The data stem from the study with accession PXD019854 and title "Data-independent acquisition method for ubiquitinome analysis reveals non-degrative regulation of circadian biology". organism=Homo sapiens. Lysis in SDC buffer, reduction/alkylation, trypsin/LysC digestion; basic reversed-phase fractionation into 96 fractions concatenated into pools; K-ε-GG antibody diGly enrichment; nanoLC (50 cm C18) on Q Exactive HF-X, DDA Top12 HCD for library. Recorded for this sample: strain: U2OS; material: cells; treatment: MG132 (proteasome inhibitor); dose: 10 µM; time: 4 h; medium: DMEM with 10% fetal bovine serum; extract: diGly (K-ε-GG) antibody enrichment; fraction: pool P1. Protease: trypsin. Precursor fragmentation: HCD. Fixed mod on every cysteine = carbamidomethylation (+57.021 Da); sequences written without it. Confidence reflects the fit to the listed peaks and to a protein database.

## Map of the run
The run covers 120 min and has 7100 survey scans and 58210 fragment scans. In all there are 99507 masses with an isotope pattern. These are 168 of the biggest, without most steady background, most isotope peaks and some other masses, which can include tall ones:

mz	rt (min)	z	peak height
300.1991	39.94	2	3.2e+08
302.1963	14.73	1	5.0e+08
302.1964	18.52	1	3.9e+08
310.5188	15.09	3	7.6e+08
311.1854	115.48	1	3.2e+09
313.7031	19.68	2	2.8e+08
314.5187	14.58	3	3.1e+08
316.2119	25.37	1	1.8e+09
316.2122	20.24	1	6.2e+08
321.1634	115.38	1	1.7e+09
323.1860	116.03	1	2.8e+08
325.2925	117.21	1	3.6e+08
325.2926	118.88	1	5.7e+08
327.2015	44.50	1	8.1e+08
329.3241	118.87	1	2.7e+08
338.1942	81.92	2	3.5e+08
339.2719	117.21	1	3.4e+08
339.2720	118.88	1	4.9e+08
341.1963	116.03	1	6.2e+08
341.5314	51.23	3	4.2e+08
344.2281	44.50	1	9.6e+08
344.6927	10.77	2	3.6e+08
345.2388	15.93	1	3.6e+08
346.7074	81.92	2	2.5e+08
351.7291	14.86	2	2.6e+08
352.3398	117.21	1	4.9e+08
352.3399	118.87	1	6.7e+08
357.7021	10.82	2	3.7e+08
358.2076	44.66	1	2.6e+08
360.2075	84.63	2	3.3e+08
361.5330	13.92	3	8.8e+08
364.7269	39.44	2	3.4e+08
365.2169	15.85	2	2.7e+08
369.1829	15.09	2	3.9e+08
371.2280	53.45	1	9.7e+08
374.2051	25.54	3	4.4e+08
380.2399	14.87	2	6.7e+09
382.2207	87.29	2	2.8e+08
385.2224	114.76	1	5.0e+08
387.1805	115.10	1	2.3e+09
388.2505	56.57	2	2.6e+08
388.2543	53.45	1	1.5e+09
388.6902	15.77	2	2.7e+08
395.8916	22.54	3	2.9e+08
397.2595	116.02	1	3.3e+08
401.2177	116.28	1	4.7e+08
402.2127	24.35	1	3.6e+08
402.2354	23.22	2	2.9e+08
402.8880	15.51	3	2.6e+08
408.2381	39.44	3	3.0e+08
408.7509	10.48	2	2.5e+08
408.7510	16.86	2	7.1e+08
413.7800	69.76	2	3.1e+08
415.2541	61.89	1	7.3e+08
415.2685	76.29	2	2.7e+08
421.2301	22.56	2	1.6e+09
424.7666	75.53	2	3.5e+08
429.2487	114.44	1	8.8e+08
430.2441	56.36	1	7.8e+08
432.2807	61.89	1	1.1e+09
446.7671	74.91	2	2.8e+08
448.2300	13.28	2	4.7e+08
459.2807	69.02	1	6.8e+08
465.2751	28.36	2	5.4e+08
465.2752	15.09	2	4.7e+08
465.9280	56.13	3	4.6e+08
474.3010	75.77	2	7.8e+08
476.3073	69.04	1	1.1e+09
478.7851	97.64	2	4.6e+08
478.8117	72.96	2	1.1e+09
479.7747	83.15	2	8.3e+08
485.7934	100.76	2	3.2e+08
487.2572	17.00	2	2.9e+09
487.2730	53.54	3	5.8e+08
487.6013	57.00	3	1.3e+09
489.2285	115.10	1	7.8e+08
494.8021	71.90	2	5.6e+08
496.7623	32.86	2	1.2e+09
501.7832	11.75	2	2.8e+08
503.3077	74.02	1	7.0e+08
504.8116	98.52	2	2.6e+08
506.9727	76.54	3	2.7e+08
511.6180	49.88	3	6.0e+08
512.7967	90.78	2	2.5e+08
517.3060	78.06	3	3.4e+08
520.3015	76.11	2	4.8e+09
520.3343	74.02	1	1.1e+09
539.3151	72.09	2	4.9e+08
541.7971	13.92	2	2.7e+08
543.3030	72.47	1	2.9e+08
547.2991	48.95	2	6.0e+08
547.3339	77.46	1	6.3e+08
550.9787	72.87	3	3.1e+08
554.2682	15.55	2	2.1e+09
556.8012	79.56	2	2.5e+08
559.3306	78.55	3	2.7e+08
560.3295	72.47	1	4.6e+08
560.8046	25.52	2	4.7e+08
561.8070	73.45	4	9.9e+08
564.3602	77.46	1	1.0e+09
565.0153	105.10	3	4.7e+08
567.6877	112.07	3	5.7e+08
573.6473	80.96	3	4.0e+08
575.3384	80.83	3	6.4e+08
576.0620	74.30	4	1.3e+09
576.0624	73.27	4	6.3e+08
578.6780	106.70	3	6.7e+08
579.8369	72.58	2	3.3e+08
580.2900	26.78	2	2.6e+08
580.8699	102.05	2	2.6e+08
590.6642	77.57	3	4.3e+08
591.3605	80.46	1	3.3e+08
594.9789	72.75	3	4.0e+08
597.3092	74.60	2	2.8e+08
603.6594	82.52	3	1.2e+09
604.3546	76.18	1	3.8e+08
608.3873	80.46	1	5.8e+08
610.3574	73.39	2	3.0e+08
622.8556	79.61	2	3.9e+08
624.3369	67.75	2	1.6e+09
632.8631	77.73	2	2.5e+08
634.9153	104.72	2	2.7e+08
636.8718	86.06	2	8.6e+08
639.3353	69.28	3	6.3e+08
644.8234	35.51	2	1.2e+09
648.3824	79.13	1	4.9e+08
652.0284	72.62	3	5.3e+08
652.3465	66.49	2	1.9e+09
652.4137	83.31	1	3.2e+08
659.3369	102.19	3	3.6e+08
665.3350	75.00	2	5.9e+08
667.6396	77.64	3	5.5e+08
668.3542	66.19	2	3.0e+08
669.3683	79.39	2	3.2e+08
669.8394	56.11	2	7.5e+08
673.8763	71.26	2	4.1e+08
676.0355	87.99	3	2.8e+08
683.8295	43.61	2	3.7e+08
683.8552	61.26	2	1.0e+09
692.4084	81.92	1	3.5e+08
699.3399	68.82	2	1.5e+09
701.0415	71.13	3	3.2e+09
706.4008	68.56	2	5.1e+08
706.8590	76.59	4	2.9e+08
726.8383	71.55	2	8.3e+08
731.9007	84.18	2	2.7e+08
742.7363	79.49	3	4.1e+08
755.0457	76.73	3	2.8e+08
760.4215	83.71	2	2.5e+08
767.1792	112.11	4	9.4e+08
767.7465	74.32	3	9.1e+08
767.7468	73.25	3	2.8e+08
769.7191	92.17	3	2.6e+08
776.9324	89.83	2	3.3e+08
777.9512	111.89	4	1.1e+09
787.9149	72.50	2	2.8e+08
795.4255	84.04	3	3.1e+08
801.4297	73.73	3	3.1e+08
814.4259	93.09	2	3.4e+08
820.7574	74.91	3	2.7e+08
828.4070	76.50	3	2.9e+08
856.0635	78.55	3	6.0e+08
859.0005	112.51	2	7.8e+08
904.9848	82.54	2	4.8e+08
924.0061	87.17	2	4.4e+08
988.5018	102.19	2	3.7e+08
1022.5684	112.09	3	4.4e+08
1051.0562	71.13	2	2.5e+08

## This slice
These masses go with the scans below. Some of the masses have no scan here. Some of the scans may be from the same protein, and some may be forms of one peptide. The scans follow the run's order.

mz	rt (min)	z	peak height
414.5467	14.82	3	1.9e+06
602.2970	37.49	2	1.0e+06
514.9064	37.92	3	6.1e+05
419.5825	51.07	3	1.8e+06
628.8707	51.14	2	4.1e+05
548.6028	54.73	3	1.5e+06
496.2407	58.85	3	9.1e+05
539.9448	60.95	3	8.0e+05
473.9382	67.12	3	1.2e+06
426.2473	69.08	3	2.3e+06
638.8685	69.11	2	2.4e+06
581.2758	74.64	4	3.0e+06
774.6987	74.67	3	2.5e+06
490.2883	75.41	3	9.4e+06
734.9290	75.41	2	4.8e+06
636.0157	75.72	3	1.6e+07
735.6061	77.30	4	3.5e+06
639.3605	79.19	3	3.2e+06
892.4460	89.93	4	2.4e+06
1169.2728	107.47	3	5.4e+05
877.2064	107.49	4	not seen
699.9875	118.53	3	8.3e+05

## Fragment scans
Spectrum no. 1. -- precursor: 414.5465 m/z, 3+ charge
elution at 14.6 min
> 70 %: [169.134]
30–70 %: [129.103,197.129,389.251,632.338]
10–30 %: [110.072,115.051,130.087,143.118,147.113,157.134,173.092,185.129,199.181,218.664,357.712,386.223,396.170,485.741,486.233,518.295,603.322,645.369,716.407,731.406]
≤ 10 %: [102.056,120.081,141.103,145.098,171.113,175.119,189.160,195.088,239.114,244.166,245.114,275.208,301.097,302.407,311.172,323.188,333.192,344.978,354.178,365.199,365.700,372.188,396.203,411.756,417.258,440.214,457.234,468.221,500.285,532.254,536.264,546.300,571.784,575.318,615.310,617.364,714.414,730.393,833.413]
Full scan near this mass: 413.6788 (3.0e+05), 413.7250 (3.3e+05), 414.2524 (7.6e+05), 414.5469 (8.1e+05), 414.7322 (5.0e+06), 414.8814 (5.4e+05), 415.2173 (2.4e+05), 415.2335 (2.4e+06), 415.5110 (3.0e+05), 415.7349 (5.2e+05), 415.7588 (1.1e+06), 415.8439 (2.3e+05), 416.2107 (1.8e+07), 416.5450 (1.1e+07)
Likeliest peptide: VATHEK[+114.0429]EWK
Assignment confidence: high, 99%
Assigned peaks:
ion	m/z
y1	147.113
y2	333.192
y5	833.413
y6++	485.741
y7++	536.264
y8++	571.784
b2	171.113
y1-H2O	129.103
y1-NH3	130.087
a2	143.118
a3	244.166
immonium E	102.056
immonium H	110.072

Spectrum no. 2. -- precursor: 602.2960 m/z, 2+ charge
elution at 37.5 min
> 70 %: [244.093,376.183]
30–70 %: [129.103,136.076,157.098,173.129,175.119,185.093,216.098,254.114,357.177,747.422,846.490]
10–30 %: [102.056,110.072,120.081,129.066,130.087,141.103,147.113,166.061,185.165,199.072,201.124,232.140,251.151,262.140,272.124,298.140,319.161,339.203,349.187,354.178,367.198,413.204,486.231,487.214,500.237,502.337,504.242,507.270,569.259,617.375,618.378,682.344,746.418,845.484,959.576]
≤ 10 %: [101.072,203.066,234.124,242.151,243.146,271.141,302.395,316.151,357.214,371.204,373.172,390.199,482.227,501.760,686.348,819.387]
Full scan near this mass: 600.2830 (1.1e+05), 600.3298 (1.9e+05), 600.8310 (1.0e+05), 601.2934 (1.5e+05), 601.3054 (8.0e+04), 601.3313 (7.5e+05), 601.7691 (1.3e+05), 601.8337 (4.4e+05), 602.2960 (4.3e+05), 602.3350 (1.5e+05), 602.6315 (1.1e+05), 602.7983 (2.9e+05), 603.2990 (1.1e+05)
Likeliest peptide: SPSIDSIQK[+114.0429]D
Assignment confidence: high, 99%
Assigned peaks:
ion	m/z
y2	376.183
y3	504.242
y6	819.387
b2	185.093
b3	272.124
b5	500.237
y3-H2O	486.231
y3-NH3	487.214
y5-H2O	686.348
b3-H2O	254.114
b4-H2O	367.198
b5-H2O	482.227
b6-H2O	569.259
b7-H2O	682.344
a2	157.098
internal SID-H2O	298.140
internal SID	316.151
internal PSID	413.204
immonium Q	101.072

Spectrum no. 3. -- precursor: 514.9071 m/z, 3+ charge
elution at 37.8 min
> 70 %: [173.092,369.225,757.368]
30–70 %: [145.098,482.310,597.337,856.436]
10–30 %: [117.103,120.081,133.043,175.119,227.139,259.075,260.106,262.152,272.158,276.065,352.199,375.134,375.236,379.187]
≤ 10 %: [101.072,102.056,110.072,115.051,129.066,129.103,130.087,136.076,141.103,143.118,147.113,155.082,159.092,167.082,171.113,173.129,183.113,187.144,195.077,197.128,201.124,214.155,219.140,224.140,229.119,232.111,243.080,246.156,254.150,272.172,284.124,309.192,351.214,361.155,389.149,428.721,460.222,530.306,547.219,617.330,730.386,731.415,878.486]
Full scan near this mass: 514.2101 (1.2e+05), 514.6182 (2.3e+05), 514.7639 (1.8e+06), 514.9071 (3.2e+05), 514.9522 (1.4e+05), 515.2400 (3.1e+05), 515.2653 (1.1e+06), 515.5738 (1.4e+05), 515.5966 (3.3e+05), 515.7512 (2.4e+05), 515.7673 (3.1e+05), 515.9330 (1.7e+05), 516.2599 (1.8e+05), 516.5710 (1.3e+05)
Likeliest peptide: EM[+15.9949]VECFNK[+114.0429]ISR
Assignment confidence: fairly high, 90%
Assigned peaks:
ion	m/z
y1	175.119
y2	262.152
y3	375.236
y4++	309.192
y5	731.415
y6	878.486
b2-H2O	259.075
a1	102.056
immonium F	120.081
immonium C(cam)	133.043
Likely interfering peptide: TAVCDIPPR, 2+, precursor 514.76. Ions: b2 173.092, y2 272.172, y3 369.225, y4 482.310, b5 547.219, y5 597.337, y6 757.368, y7 856.436

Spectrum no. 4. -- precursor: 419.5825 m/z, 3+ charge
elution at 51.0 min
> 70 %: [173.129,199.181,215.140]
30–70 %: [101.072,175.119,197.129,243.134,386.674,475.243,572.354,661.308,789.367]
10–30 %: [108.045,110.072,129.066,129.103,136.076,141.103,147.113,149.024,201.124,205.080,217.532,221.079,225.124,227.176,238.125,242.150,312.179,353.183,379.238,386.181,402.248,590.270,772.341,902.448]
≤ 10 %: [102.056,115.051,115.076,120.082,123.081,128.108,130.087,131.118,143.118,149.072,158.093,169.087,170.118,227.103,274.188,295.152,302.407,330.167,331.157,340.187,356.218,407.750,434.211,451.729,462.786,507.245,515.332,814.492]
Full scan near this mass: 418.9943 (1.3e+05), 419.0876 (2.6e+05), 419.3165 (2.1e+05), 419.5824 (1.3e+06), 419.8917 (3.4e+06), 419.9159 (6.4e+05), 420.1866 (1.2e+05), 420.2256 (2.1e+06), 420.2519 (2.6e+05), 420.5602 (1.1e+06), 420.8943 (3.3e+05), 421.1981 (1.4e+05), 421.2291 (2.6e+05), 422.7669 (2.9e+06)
Likeliest peptide: TVEIK[+114.0429]GIQVR
Assignment confidence: high, 99%
Assigned peaks:
ion	m/z
y1	175.119
y2	274.188
y3	402.248
y4	515.332
y5	572.354
y6	814.492
y6++	407.750
b2	201.124
b3	330.167
y1-NH3	158.093
a2	173.129
immonium Q	101.072
immonium E	102.056
Likely interfering peptide: LLEIQADYHR, 3+, precursor 419.89. Ions: b2 227.176, y2 312.179, b3 356.218, y3 475.243, y4 590.270, y5 661.308, y6 789.367, y7 902.448

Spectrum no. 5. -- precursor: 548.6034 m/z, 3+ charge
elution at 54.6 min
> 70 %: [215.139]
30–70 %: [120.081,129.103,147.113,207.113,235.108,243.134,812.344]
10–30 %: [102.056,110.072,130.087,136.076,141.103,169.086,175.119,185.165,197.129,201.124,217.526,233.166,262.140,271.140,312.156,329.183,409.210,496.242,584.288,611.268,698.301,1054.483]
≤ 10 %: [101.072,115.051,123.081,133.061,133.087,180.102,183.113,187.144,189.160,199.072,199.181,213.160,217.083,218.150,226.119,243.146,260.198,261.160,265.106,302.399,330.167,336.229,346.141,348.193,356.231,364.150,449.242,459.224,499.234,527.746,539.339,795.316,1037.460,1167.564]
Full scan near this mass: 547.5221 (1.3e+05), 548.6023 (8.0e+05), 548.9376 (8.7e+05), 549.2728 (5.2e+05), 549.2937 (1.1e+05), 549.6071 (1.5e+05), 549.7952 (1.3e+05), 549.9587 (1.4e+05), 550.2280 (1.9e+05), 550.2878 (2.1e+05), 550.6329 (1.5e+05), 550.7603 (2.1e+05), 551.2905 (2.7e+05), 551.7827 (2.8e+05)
Likeliest peptide: LESFIK[+114.0429]NSDSFDK
Assignment confidence: high, 99%
Assigned peaks:
ion	m/z
y1	147.113
y2	262.140
y3	409.210
y4	496.242
y5	611.268
y6	698.301
y7	812.344
y8	1054.483
y8++	527.746
y9	1167.564
y9++	584.288
b2	243.134
b3	330.167
y1-H2O	129.103
y1-NH3	130.087
y7-NH3	795.316
y8-NH3	1037.460
b3-H2O	312.156
b4-H2O	459.224
a2	215.139
internal ES-H2O	199.072
internal SF-CO	207.113
internal ES	217.083
internal FI-CO	233.166
internal SF	235.108
internal FI	261.160
internal ESF-H2O	346.141
internal SFI	348.193
internal IK[+114.0429]	356.231
internal ESF	364.150
immonium E	102.056
immonium F	120.081

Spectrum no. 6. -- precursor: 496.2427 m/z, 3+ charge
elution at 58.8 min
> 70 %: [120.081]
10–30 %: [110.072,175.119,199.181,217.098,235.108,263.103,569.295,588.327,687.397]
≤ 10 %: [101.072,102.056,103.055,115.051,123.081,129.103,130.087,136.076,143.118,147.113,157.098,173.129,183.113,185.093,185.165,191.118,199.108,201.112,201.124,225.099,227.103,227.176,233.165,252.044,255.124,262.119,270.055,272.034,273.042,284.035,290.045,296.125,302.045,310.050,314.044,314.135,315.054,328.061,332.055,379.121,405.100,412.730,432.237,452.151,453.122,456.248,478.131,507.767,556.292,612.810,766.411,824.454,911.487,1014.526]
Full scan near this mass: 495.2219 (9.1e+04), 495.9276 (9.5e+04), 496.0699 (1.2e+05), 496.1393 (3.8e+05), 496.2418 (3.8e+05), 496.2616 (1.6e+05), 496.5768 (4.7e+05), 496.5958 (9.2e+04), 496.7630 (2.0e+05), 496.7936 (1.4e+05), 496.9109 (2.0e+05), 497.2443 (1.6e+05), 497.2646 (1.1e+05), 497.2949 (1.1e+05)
Likeliest peptide: FDSPESHVGVAWR
Assignment confidence: high, 99%
Assigned peaks:
ion	m/z
y1	175.119
y3	432.237
y5	588.327
y6	687.397
y7	824.454
y7++	412.730
y8	911.487
y8++	456.248
y10++	569.295
y11++	612.810
b2	263.103
a2	235.108
internal VG-CO	129.103
internal VG	157.098
internal SP	185.093
internal PE-CO	199.108
internal SH	225.099
internal PE	227.103
internal SPE-H2O	296.125
internal SPE	314.135
immonium E	102.056
immonium H	110.072
immonium F	120.081

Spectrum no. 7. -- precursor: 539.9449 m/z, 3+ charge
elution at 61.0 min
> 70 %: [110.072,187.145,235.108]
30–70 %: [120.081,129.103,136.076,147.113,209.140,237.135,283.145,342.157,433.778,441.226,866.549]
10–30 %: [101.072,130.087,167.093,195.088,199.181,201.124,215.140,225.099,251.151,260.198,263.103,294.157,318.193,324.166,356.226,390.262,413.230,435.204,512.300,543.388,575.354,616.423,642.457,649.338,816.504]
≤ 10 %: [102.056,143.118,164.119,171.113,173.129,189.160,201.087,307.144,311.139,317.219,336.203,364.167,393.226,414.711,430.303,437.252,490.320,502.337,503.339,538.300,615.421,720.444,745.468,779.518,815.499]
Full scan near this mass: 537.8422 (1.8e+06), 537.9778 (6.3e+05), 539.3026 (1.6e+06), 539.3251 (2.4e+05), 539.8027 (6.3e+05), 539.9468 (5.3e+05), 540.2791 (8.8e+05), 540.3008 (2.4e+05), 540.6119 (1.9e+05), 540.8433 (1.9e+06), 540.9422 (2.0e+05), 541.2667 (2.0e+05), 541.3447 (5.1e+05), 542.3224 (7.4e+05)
Likeliest peptide: YFLHTGHLTIAGCK
Assignment confidence: fairly high, 90%
Assigned peaks:
ion	m/z
y1	147.113
y2	307.144
y3	364.167
y4	435.204
y6	649.338
b2	311.139
y1-H2O	129.103
y1-NH3	130.087
a2	283.145
immonium H	110.072
immonium F	120.081
immonium Y	136.076

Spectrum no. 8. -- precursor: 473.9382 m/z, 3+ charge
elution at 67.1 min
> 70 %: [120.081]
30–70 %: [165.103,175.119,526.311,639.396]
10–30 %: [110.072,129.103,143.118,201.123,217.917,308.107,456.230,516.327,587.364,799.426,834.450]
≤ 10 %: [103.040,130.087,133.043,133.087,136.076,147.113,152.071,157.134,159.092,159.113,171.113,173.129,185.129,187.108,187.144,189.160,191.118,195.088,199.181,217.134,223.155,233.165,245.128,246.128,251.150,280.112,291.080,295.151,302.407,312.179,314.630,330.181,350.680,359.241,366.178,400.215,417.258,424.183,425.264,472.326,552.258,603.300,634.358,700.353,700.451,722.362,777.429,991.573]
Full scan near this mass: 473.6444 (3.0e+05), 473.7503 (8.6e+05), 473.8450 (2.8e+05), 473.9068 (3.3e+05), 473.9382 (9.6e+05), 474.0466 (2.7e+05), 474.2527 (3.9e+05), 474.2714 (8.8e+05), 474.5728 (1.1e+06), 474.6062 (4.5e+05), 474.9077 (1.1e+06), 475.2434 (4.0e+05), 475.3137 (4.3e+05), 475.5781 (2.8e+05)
Likeliest peptide: ISVEGSFLAVK[+114.0429]R
Assignment confidence: high, 99%
Assigned peaks:
ion	m/z
y1	175.119
y2	417.258
y3	516.327
y4	587.364
y5	700.451
y8	991.573
b2	201.123
a2	173.129
immonium F	120.081
Likely interfering peptide: VAWHIDPFGHSR, 3+, precursor 474.57. Ions: b2 171.113, y4 456.230, y5 603.300, y6 700.353, b6 722.362

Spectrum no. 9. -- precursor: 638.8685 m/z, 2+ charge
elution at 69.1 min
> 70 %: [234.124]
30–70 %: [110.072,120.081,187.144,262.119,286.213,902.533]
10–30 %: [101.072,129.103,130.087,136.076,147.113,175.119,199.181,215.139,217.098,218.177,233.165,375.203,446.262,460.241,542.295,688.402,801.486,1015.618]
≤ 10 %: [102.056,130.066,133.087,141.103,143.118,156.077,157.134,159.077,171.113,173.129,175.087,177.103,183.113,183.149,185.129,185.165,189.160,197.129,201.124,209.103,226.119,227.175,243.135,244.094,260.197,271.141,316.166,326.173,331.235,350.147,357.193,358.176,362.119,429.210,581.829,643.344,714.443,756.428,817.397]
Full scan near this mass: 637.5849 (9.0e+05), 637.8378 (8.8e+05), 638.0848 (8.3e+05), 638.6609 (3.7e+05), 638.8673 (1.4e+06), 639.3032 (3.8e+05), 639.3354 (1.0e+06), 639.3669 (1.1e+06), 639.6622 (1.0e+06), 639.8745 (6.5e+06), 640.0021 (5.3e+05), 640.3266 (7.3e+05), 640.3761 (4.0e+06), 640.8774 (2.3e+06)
Likeliest peptide: NFITIK[+114.0429]DALK
Assignment confidence: high, 99%
Assigned peaks:
ion	m/z
y1	147.113
y2	260.197
y3	331.235
y4	446.262
y5	688.402
y6	801.486
y7	902.533
y8	1015.618
b2	262.119
b3	375.203
y1-H2O	129.103
y1-NH3	130.087
b3-H2O	357.193
b3-NH3	358.176
a2	234.124
internal AL-CO	157.134
internal AL	185.129
internal IT-CO	187.144
internal IT-H2O	197.129
internal IT	215.139
internal K[+114.0429]DA	429.210
internal IK[+114.0429]DA	542.295
immonium F	120.081

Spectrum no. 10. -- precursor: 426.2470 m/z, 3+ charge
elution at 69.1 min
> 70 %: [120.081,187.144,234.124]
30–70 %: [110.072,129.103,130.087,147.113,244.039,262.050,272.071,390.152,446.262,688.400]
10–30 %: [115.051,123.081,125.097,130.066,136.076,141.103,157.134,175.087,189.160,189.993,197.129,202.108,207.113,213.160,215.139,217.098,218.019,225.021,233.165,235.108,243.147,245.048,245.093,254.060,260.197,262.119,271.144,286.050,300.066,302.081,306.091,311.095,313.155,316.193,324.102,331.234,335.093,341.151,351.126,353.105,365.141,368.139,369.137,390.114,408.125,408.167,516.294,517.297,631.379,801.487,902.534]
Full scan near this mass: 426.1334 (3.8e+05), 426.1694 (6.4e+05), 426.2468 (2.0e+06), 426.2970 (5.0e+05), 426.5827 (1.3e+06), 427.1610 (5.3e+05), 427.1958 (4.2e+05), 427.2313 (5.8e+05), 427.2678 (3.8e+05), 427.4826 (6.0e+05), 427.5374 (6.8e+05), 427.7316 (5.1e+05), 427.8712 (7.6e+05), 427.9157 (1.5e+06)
The same neutral mass as scan 9, at another charge and at about the same time. Shared peaks include scan 9's b2, y1, y2, y3, y4, y5, y6 and y7.
Likeliest peptide: NFITIK[+114.0429]DALK
Assignment confidence: high, 99%
Assigned peaks:
ion	m/z
y1	147.113
y2	260.197
y3	331.234
y4	446.262
y5	688.400
y6	801.487
y7	902.534
b2	262.119
y1-H2O	129.103
y1-NH3	130.087
b2-NH3	245.093
a2	234.124
immonium F	120.081

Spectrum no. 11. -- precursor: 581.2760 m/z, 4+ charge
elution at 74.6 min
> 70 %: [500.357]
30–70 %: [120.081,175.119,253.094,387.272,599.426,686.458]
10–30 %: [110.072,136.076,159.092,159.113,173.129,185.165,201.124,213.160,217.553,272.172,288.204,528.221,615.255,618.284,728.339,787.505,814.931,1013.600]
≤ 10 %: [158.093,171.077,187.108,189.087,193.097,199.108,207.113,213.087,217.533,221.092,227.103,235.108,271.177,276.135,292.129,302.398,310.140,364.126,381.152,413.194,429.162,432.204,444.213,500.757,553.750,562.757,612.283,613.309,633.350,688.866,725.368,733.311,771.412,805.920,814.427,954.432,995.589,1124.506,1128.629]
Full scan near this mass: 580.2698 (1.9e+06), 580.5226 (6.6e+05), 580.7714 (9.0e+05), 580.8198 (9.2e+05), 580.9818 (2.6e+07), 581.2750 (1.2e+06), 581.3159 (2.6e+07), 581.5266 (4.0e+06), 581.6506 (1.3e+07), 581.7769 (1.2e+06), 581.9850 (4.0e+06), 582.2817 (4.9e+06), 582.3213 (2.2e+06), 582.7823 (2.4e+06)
Likeliest peptide: FK[+114.0429]SIHCLLYPDTDWCPR
Assignment confidence: fairly high, 90%
Assigned peaks:
ion	m/z
y1	175.119
y2	272.172
y3	432.204
y4	618.284
y5	733.311
b6++	444.213
b7++	500.757
y1-NH3	158.093
internal PDTD	429.162
immonium H	110.072
immonium F	120.081
immonium Y	136.076
immonium W	159.092

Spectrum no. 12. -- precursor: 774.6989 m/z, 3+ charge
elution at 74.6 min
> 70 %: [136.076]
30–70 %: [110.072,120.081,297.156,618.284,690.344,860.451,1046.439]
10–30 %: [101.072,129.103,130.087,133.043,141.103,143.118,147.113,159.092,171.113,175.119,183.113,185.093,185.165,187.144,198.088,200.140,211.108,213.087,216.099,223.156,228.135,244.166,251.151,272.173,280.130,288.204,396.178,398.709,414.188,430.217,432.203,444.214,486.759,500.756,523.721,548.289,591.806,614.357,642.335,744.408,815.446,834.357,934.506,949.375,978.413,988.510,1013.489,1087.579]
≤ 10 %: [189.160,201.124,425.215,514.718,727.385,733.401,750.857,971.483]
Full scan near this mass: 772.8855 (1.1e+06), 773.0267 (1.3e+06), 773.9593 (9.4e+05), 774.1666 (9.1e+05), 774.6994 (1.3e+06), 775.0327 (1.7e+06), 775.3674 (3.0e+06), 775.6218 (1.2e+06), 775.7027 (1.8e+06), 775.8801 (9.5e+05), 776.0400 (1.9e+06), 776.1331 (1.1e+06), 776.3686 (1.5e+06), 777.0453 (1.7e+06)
Same neutral mass as scan 11, at another charge and at about the same time. The peaks in common include scan 11's b6++, b7++, y1, y2, y3 and y4.
Likeliest peptide: FK[+114.0429]SIHCLLYPDTDWCPR
Assignment confidence: high, 99%
Assigned peaks:
ion	m/z
y1	175.119
y2	272.173
y3	432.203
y4	618.284
y6	834.357
y8	1046.439
y8++	523.721
b5	727.385
b6++	444.214
b7++	500.756
y8-H2O++	514.718
b8-H2O++	548.289
internal SI-H2O	183.113
internal PD-CO	185.093
internal SI	201.124
internal PD	213.087
internal IH-CO	223.156
internal IH	251.151
immonium H	110.072
immonium F	120.081
immonium C(cam)	133.043
immonium Y	136.076
immonium W	159.092

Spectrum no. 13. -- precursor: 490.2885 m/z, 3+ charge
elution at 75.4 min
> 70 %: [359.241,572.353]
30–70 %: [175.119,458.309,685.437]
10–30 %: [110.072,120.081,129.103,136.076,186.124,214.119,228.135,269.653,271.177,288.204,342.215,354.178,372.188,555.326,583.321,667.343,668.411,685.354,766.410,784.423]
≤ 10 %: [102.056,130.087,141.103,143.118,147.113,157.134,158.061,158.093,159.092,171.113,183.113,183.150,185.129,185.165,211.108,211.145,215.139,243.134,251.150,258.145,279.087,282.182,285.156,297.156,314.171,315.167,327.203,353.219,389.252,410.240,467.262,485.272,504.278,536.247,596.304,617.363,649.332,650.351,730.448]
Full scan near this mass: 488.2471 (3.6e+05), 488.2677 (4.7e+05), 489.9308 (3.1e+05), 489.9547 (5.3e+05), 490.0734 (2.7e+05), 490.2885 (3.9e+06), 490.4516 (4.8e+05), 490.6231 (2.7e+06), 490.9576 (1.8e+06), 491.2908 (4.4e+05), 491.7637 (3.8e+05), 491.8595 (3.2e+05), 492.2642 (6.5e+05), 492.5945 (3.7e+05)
Likeliest peptide: EK[+114.0429]LEAVLNVALR
Assignment confidence: high, 99%
Assigned peaks:
ion	m/z
y1	175.119
y2	288.204
y3	359.241
y4	458.309
y5	572.353
y6	685.437
b2	372.188
b3	485.272
b5	685.354
b6	784.423
y1-NH3	158.093
y2-NH3	271.177
y3-NH3	342.215
y5-NH3	555.326
y6-NH3	668.411
b2-H2O	354.178
b3-H2O	467.262
b4-H2O	596.304
b5-H2O	667.343
b6-H2O	766.410
a1	102.056
internal AV-CO	143.118
internal AL-CO	157.134
internal AV	171.113
internal AL	185.129
internal NV-CO	186.124
internal NV	214.119
internal LE-CO	215.139
internal LN	228.135
internal LE	243.134
internal NVA	285.156
internal LEA	314.171
internal VLN	327.203

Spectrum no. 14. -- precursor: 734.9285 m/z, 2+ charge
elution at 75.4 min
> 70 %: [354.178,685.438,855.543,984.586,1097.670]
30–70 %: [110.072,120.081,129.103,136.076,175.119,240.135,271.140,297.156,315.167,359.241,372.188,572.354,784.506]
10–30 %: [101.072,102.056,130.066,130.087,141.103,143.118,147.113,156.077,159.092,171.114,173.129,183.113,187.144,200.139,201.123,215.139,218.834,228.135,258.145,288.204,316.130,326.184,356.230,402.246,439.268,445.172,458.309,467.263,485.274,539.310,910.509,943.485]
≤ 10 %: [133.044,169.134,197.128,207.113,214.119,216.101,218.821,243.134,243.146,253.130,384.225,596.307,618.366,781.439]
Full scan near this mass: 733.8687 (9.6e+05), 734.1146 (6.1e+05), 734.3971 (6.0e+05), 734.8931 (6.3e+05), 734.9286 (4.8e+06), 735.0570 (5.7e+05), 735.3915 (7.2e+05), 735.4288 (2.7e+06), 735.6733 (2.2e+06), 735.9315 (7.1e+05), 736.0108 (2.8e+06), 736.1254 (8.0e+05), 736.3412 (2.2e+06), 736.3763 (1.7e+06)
Same neutral mass as scan 13, at another charge and at about the same time. The peaks in common include that scan's b2, b3, y1, y2, y3, y4, y5 and y6.
Likeliest peptide: EK[+114.0429]LEAVLNVALR
Assignment confidence: high, 99%
Assigned peaks:
ion	m/z
y1	175.119
y2	288.204
y3	359.241
y4	458.309
y5	572.354
y6	685.438
y7	784.506
y8	855.543
y9	984.586
y10	1097.670
b2	372.188
b3	485.274
b2-H2O	354.178
b3-H2O	467.263
b4-H2O	596.307
a1	102.056
internal AV-CO	143.118
internal AV	171.114
internal LN-CO	200.139
internal NV	214.119
internal LE-CO	215.139
internal LN	228.135
internal LE	243.134
internal K[+114.0429]L	356.230

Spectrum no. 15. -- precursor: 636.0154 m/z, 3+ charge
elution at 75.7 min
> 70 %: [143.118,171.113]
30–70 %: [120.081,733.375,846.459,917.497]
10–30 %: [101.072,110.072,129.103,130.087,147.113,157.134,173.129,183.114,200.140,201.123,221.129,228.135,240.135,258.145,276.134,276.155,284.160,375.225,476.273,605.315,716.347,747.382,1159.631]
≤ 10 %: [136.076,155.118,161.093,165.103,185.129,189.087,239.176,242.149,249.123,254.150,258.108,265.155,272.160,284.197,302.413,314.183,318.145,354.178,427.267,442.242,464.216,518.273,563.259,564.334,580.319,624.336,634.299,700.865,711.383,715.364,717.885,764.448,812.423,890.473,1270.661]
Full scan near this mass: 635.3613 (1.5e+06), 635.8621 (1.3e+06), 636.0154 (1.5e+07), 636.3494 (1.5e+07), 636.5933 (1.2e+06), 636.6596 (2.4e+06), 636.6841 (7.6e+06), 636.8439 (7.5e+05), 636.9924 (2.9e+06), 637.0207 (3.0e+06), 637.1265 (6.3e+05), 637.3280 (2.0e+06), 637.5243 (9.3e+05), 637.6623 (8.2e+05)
Likeliest peptide: VAISTFQK[+114.0429]AIQETVEK
Assignment confidence: high, 99%
Assigned peaks:
ion	m/z
y1	147.113
y2	276.155
y3	375.225
y4	476.273
y5	605.315
y6	733.375
y7	846.459
y8	917.497
y9	1159.631
y9++	580.319
y11++	717.885
b2	171.113
b3	284.197
y1-H2O	129.103
y1-NH3	130.087
y2-H2O	258.145
y6-H2O	715.364
y6-NH3	716.347
y10-NH3	1270.661
a2	143.118
internal AI-CO	157.134
internal ST-CO	161.093
internal IS-CO	173.129
internal IS-H2O	183.114
internal AI	185.129
internal ST	189.087
internal IS	201.123
internal TF-CO	221.129
internal IQ	242.149
internal TF	249.123
internal AIS-H2O	254.150
internal QE	258.108
internal AIS	272.160
internal FQ	276.134
internal K[+114.0429]A	314.183
internal K[+114.0429]AI	427.267
internal QK[+114.0429]A	442.242
internal STFQ	464.216
internal FQK[+114.0429]	518.273
immonium Q	101.072
immonium F	120.081

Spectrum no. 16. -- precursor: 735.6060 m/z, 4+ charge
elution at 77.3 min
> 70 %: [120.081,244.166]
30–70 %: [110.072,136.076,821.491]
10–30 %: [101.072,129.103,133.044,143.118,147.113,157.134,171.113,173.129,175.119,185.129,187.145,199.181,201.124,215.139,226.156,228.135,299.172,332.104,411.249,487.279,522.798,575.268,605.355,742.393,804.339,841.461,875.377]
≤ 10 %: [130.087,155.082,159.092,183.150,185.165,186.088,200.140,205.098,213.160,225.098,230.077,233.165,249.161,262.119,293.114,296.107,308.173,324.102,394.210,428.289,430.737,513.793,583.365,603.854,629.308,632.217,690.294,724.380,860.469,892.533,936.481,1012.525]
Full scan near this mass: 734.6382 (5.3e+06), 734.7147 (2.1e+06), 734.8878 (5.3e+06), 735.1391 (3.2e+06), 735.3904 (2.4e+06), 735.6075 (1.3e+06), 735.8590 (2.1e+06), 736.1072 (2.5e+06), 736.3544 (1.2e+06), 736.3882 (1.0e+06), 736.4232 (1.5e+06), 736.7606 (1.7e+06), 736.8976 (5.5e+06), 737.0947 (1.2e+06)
Likeliest peptide: LGHSFSLVGNK[+114.0429]CYLFGGLANDSEDPK
Assignment confidence: fairly high, 90%
Assigned peaks:
ion	m/z
y1	147.113
y2	244.166
y5	575.268
y6	690.294
y7	804.339
y8	875.377
b2	171.113
b3	308.173
b6	629.308
b7	742.393
b8	841.461
b10	1012.525
y1-H2O	129.103
y1-NH3	130.087
y2-H2O	226.156
b7-H2O	724.380
a2	143.118
internal LA-CO	157.134
internal SL-CO	173.129
internal LA	185.129
internal LV-CO	185.165
internal AN	186.088
internal SL	201.124
internal FG	205.098
internal LV	213.160
internal HS	225.098
internal GGL	228.135
internal ND	230.077
internal FGG	262.119
internal CY-CO	296.107
internal LAN	299.172
internal CY	324.102
immonium H	110.072
immonium F	120.081
immonium C(cam)	133.044
immonium Y	136.076

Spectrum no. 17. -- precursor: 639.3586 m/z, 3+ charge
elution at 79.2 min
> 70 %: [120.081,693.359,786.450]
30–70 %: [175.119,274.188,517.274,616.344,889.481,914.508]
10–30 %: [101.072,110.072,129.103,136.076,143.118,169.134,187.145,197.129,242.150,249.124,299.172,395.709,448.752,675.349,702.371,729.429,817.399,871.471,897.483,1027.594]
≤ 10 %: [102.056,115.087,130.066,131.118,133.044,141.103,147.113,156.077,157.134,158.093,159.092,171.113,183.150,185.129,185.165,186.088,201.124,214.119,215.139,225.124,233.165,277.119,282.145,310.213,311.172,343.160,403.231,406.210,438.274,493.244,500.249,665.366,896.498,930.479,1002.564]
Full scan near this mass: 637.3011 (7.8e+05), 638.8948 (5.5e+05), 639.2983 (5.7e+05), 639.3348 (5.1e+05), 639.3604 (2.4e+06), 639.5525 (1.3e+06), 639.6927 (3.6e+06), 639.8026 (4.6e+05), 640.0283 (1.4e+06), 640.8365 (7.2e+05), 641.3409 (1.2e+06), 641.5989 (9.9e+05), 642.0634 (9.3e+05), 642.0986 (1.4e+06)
Likeliest peptide: K[+114.0429]YSSIPVIQGIVNEVR
Assignment confidence: high, 99%
Assigned peaks:
ion	m/z
y1	175.119
y2	274.188
y3	403.231
y4	517.274
y5	616.344
y6	729.429
y7	786.450
y8	914.508
y9	1027.594
b2	406.210
b3	493.244
b5	693.359
b6++	395.709
b7	889.481
b8	1002.564
y1-NH3	158.093
y4-NH3	500.249
y8-H2O	896.498
y8-NH3	897.483
y8-H2O++	448.752
b5-H2O	675.349
a5	665.366
internal GI-CO	143.118
internal PV-CO	169.134
internal GI	171.113
internal QG	186.088
internal PV	197.129
internal SI	201.124
internal VN	214.119
internal IQ	242.150
internal IQG	299.172
internal IPV	310.213
internal VNE	343.160
internal PVIQ	438.274
immonium Q	101.072
immonium E	102.056
immonium Y	136.076

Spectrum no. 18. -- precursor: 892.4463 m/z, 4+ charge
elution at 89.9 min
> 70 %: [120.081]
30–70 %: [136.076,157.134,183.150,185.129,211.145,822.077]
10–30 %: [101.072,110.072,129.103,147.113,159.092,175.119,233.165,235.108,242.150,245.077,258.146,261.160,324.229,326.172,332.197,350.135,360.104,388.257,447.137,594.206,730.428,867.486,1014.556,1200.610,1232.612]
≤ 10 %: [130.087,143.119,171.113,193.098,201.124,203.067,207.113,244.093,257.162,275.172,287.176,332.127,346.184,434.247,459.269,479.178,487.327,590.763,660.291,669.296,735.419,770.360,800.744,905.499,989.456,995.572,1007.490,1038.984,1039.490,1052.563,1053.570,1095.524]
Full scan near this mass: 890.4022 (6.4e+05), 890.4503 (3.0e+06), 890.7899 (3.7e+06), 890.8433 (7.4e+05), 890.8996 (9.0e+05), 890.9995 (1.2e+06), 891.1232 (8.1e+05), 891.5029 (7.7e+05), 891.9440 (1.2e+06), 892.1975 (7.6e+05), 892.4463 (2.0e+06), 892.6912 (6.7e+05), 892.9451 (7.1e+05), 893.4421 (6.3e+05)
Likeliest peptide: AIFSDEDPLLPPAM[+15.9949]GEHTVNESAIFHGWVLQK with an M+2 precursor
Assignment confidence: fairly high, 85%
Assigned peaks:
ion	m/z
y1	147.113
y2	275.172
y3	388.257
y4	487.327
y6	730.428
y7	867.486
y7++	434.247
y8	1014.556
y22++	1232.612
y22+++	822.077
b2	185.129
b3	332.197
y1-H2O	129.103
y1-NH3	130.087
y2-H2O	257.162
y2-NH3	258.146
y22-CH4SO++	1200.610
a2	157.134
internal PL-CO	183.150
internal TV	201.124
internal SD	203.067
internal FS-CO	207.113
internal PL	211.145
internal IF-CO	233.165
internal FS	235.108
internal LQ	242.150
internal NE	244.093
internal DE	245.077
internal IF	261.160
internal PLL	324.229
internal DPL	326.172
internal FSD-H2O	332.127
internal FSD	350.135
internal DED	360.104
internal SDED	447.137
internal FSDE	479.178
immonium Q	101.072
immonium H	110.072
immonium F	120.081
immonium W	159.092

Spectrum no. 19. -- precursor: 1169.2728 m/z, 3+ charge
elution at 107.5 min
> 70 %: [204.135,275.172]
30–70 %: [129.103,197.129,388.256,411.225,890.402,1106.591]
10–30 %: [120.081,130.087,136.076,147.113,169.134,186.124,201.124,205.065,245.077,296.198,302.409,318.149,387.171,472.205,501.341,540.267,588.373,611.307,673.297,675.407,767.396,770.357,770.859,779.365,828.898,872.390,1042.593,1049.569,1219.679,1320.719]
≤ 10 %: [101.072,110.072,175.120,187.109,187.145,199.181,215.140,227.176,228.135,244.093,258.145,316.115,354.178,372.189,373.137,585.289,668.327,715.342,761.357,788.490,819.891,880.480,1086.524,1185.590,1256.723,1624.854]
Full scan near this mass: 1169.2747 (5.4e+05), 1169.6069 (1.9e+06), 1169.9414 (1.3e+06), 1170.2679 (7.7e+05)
Likeliest peptide: EK[+114.0429]GFDQAPVVDEAGVILGM[+15.9949]VTLGNM[+15.9949]LSSLLAGK
Assignment confidence: high, 99%
Assigned peaks:
ion	m/z
y1	147.113
y2	204.135
y3	275.172
y4	388.256
y5	501.341
y6	588.373
y7	675.407
y8	788.490
y10	1049.569
y11	1106.591
y12	1219.679
y13	1320.719
b2	372.189
b7	890.402
b9	1086.524
b10	1185.590
b12++	715.342
b14++	779.365
b15++	828.898
y1-H2O	129.103
y1-NH3	130.087
y2-H2O	186.124
y2-NH3	187.109
y3-NH3	258.145
y11-CH4SO	1042.593
y13-CH4SO	1256.723
b2-H2O	354.178
b5-H2O	673.297
b7-H2O	872.390
b14-H2O++	770.357
b14-NH3++	770.859
b15-H2O++	819.891
internal PV-CO	169.134
internal TL-CO	187.145
internal PV	197.129
internal IL-CO	199.181
internal VT	201.124
internal GM[+15.9949]	205.065
internal TL	215.140
internal IL	227.176
internal AGV	228.135
internal DQ	244.093
internal DE	245.077
internal PVV	296.198
internal DEA	316.115
internal LGM[+15.9949]	318.149
internal DEAG	373.137
internal PVVD	411.225
internal PVVDE	540.267
internal PVVDEA	611.307
immonium Q	101.072
immonium F	120.081

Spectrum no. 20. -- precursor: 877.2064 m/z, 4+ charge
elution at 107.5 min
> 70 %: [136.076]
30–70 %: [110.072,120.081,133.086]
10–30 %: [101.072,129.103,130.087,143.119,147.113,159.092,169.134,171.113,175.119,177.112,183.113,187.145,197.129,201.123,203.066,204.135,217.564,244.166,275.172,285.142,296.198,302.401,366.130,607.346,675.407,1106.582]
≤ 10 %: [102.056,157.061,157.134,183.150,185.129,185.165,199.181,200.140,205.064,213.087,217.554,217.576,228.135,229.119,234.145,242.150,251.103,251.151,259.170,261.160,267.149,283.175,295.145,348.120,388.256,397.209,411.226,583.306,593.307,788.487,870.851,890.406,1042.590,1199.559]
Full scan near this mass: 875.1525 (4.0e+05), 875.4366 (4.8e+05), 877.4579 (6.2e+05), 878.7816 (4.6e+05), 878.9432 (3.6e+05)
Same neutral mass as scan 19, at another charge and at about the same time. Recurring here: scan 19's b7, y1, y2, y3, y4, y7, y8 and y11.
Likeliest peptide: EK[+114.0429]GFDQAPVVDEAGVILGM[+15.9949]VTLGNM[+15.9949]LSSLLAGK
Assignment confidence: fairly high, 90%
Assigned peaks:
ion	m/z
y1	147.113
y2	204.135
y3	275.172
y4	388.256
y7	675.407
y8	788.487
y11	1106.582
b7	890.406
b10++	593.307
y1-H2O	129.103
y1-NH3	130.087
y11-CH4SO	1042.590
a1	102.056
internal AGV	228.135
internal LAG	242.150
internal PVV	296.198
internal PVVD	411.226
immonium Q	101.072
immonium F	120.081

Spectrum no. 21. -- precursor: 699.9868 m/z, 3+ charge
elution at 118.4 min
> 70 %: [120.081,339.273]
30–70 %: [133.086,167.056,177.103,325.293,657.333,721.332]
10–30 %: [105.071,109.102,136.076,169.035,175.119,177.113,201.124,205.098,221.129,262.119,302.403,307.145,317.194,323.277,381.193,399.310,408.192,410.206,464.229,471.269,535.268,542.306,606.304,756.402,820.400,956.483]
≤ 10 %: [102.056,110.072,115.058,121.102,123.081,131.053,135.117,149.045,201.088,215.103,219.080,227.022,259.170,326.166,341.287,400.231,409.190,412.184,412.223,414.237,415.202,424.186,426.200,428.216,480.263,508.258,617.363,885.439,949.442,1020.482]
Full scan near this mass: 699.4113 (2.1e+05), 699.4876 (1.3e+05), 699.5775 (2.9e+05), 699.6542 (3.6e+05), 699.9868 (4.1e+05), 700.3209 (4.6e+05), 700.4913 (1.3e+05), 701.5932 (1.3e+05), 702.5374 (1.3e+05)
Likeliest peptide: unassigned

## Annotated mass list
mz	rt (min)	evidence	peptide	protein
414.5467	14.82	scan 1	VATHEK[+114.0429]EWK	HCFC1
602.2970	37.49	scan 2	SPSIDSIQK[+114.0429]D	PKP4 (or a close relative)
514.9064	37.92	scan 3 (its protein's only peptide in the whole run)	EM[+15.9949]VECFNK[+114.0429]ISR	ECH1 (rests on one peptide)
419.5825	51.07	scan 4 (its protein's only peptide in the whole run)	TVEIK[+114.0429]GIQVR	ZDHHC5 (rests on one peptide)
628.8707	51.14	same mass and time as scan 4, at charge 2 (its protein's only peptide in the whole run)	TVEIK[+114.0429]GIQVR	ZDHHC5 (rests on one peptide)
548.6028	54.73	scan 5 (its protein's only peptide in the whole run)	LESFIK[+114.0429]NSDSFDK	PCMTD1 (rests on one peptide)
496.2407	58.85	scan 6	FDSPESHVGVAWR	CBS
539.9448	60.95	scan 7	YFLHTGHLTIAGCK	CARS1
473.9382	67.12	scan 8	ISVEGSFLAVK[+114.0429]R	RBM43
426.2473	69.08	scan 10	NFITIK[+114.0429]DALK	CARS1
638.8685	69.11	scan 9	NFITIK[+114.0429]DALK	CARS1
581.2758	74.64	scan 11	FK[+114.0429]SIHCLLYPDTDWCPR	RFNG
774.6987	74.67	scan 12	FK[+114.0429]SIHCLLYPDTDWCPR	RFNG
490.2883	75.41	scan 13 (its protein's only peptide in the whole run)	EK[+114.0429]LEAVLNVALR	RNF145 (rests on one peptide)
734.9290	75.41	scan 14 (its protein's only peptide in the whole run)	EK[+114.0429]LEAVLNVALR	RNF145 (rests on one peptide)
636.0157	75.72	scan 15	VAISTFQK[+114.0429]AIQETVEK	COG8
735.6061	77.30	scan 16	LGHSFSLVGNK[+114.0429]CYLFGGLANDSEDPK	HCFC1
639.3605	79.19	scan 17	K[+114.0429]YSSIPVIQGIVNEVR	COG8
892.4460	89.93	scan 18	AIFSDEDPLLPPAM[+15.9949]GEHTVNESAIFHGWVLQK with an M+2 precursor	COG8
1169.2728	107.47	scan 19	EK[+114.0429]GFDQAPVVDEAGVILGM[+15.9949]VTLGNM[+15.9949]LSSLLAGK	CBS
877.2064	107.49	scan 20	EK[+114.0429]GFDQAPVVDEAGVILGM[+15.9949]VTLGNM[+15.9949]LSSLLAGK	CBS
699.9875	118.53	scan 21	unlabelled	-

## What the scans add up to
- Scans 1 and 16: 2 peptides of Host cell factor 1 (HCFC1, P51610). These scans cover residues 138-163 and 283-291 of its 2035 residues.
- Scans 6, 19 and 20: 2 peptides of Cystathionine beta-synthase (CBS, P35520). These scans cover residues 197-209 and 440-472 of its 551 residues.
- Scans 7, 9 and 10: 2 peptides of Cysteine--tRNA ligase, cytoplasmic (CARS1, P49589). These scans cover residues 393-406 and 413-422 of its 748 residues.
- Scans 15, 17 and 18: 3 peptides of Conserved oligomeric Golgi complex subunit 8 (COG8, Q96MW5). These scans cover residues 187-202, 291-322 and 374-389 of its 612 residues.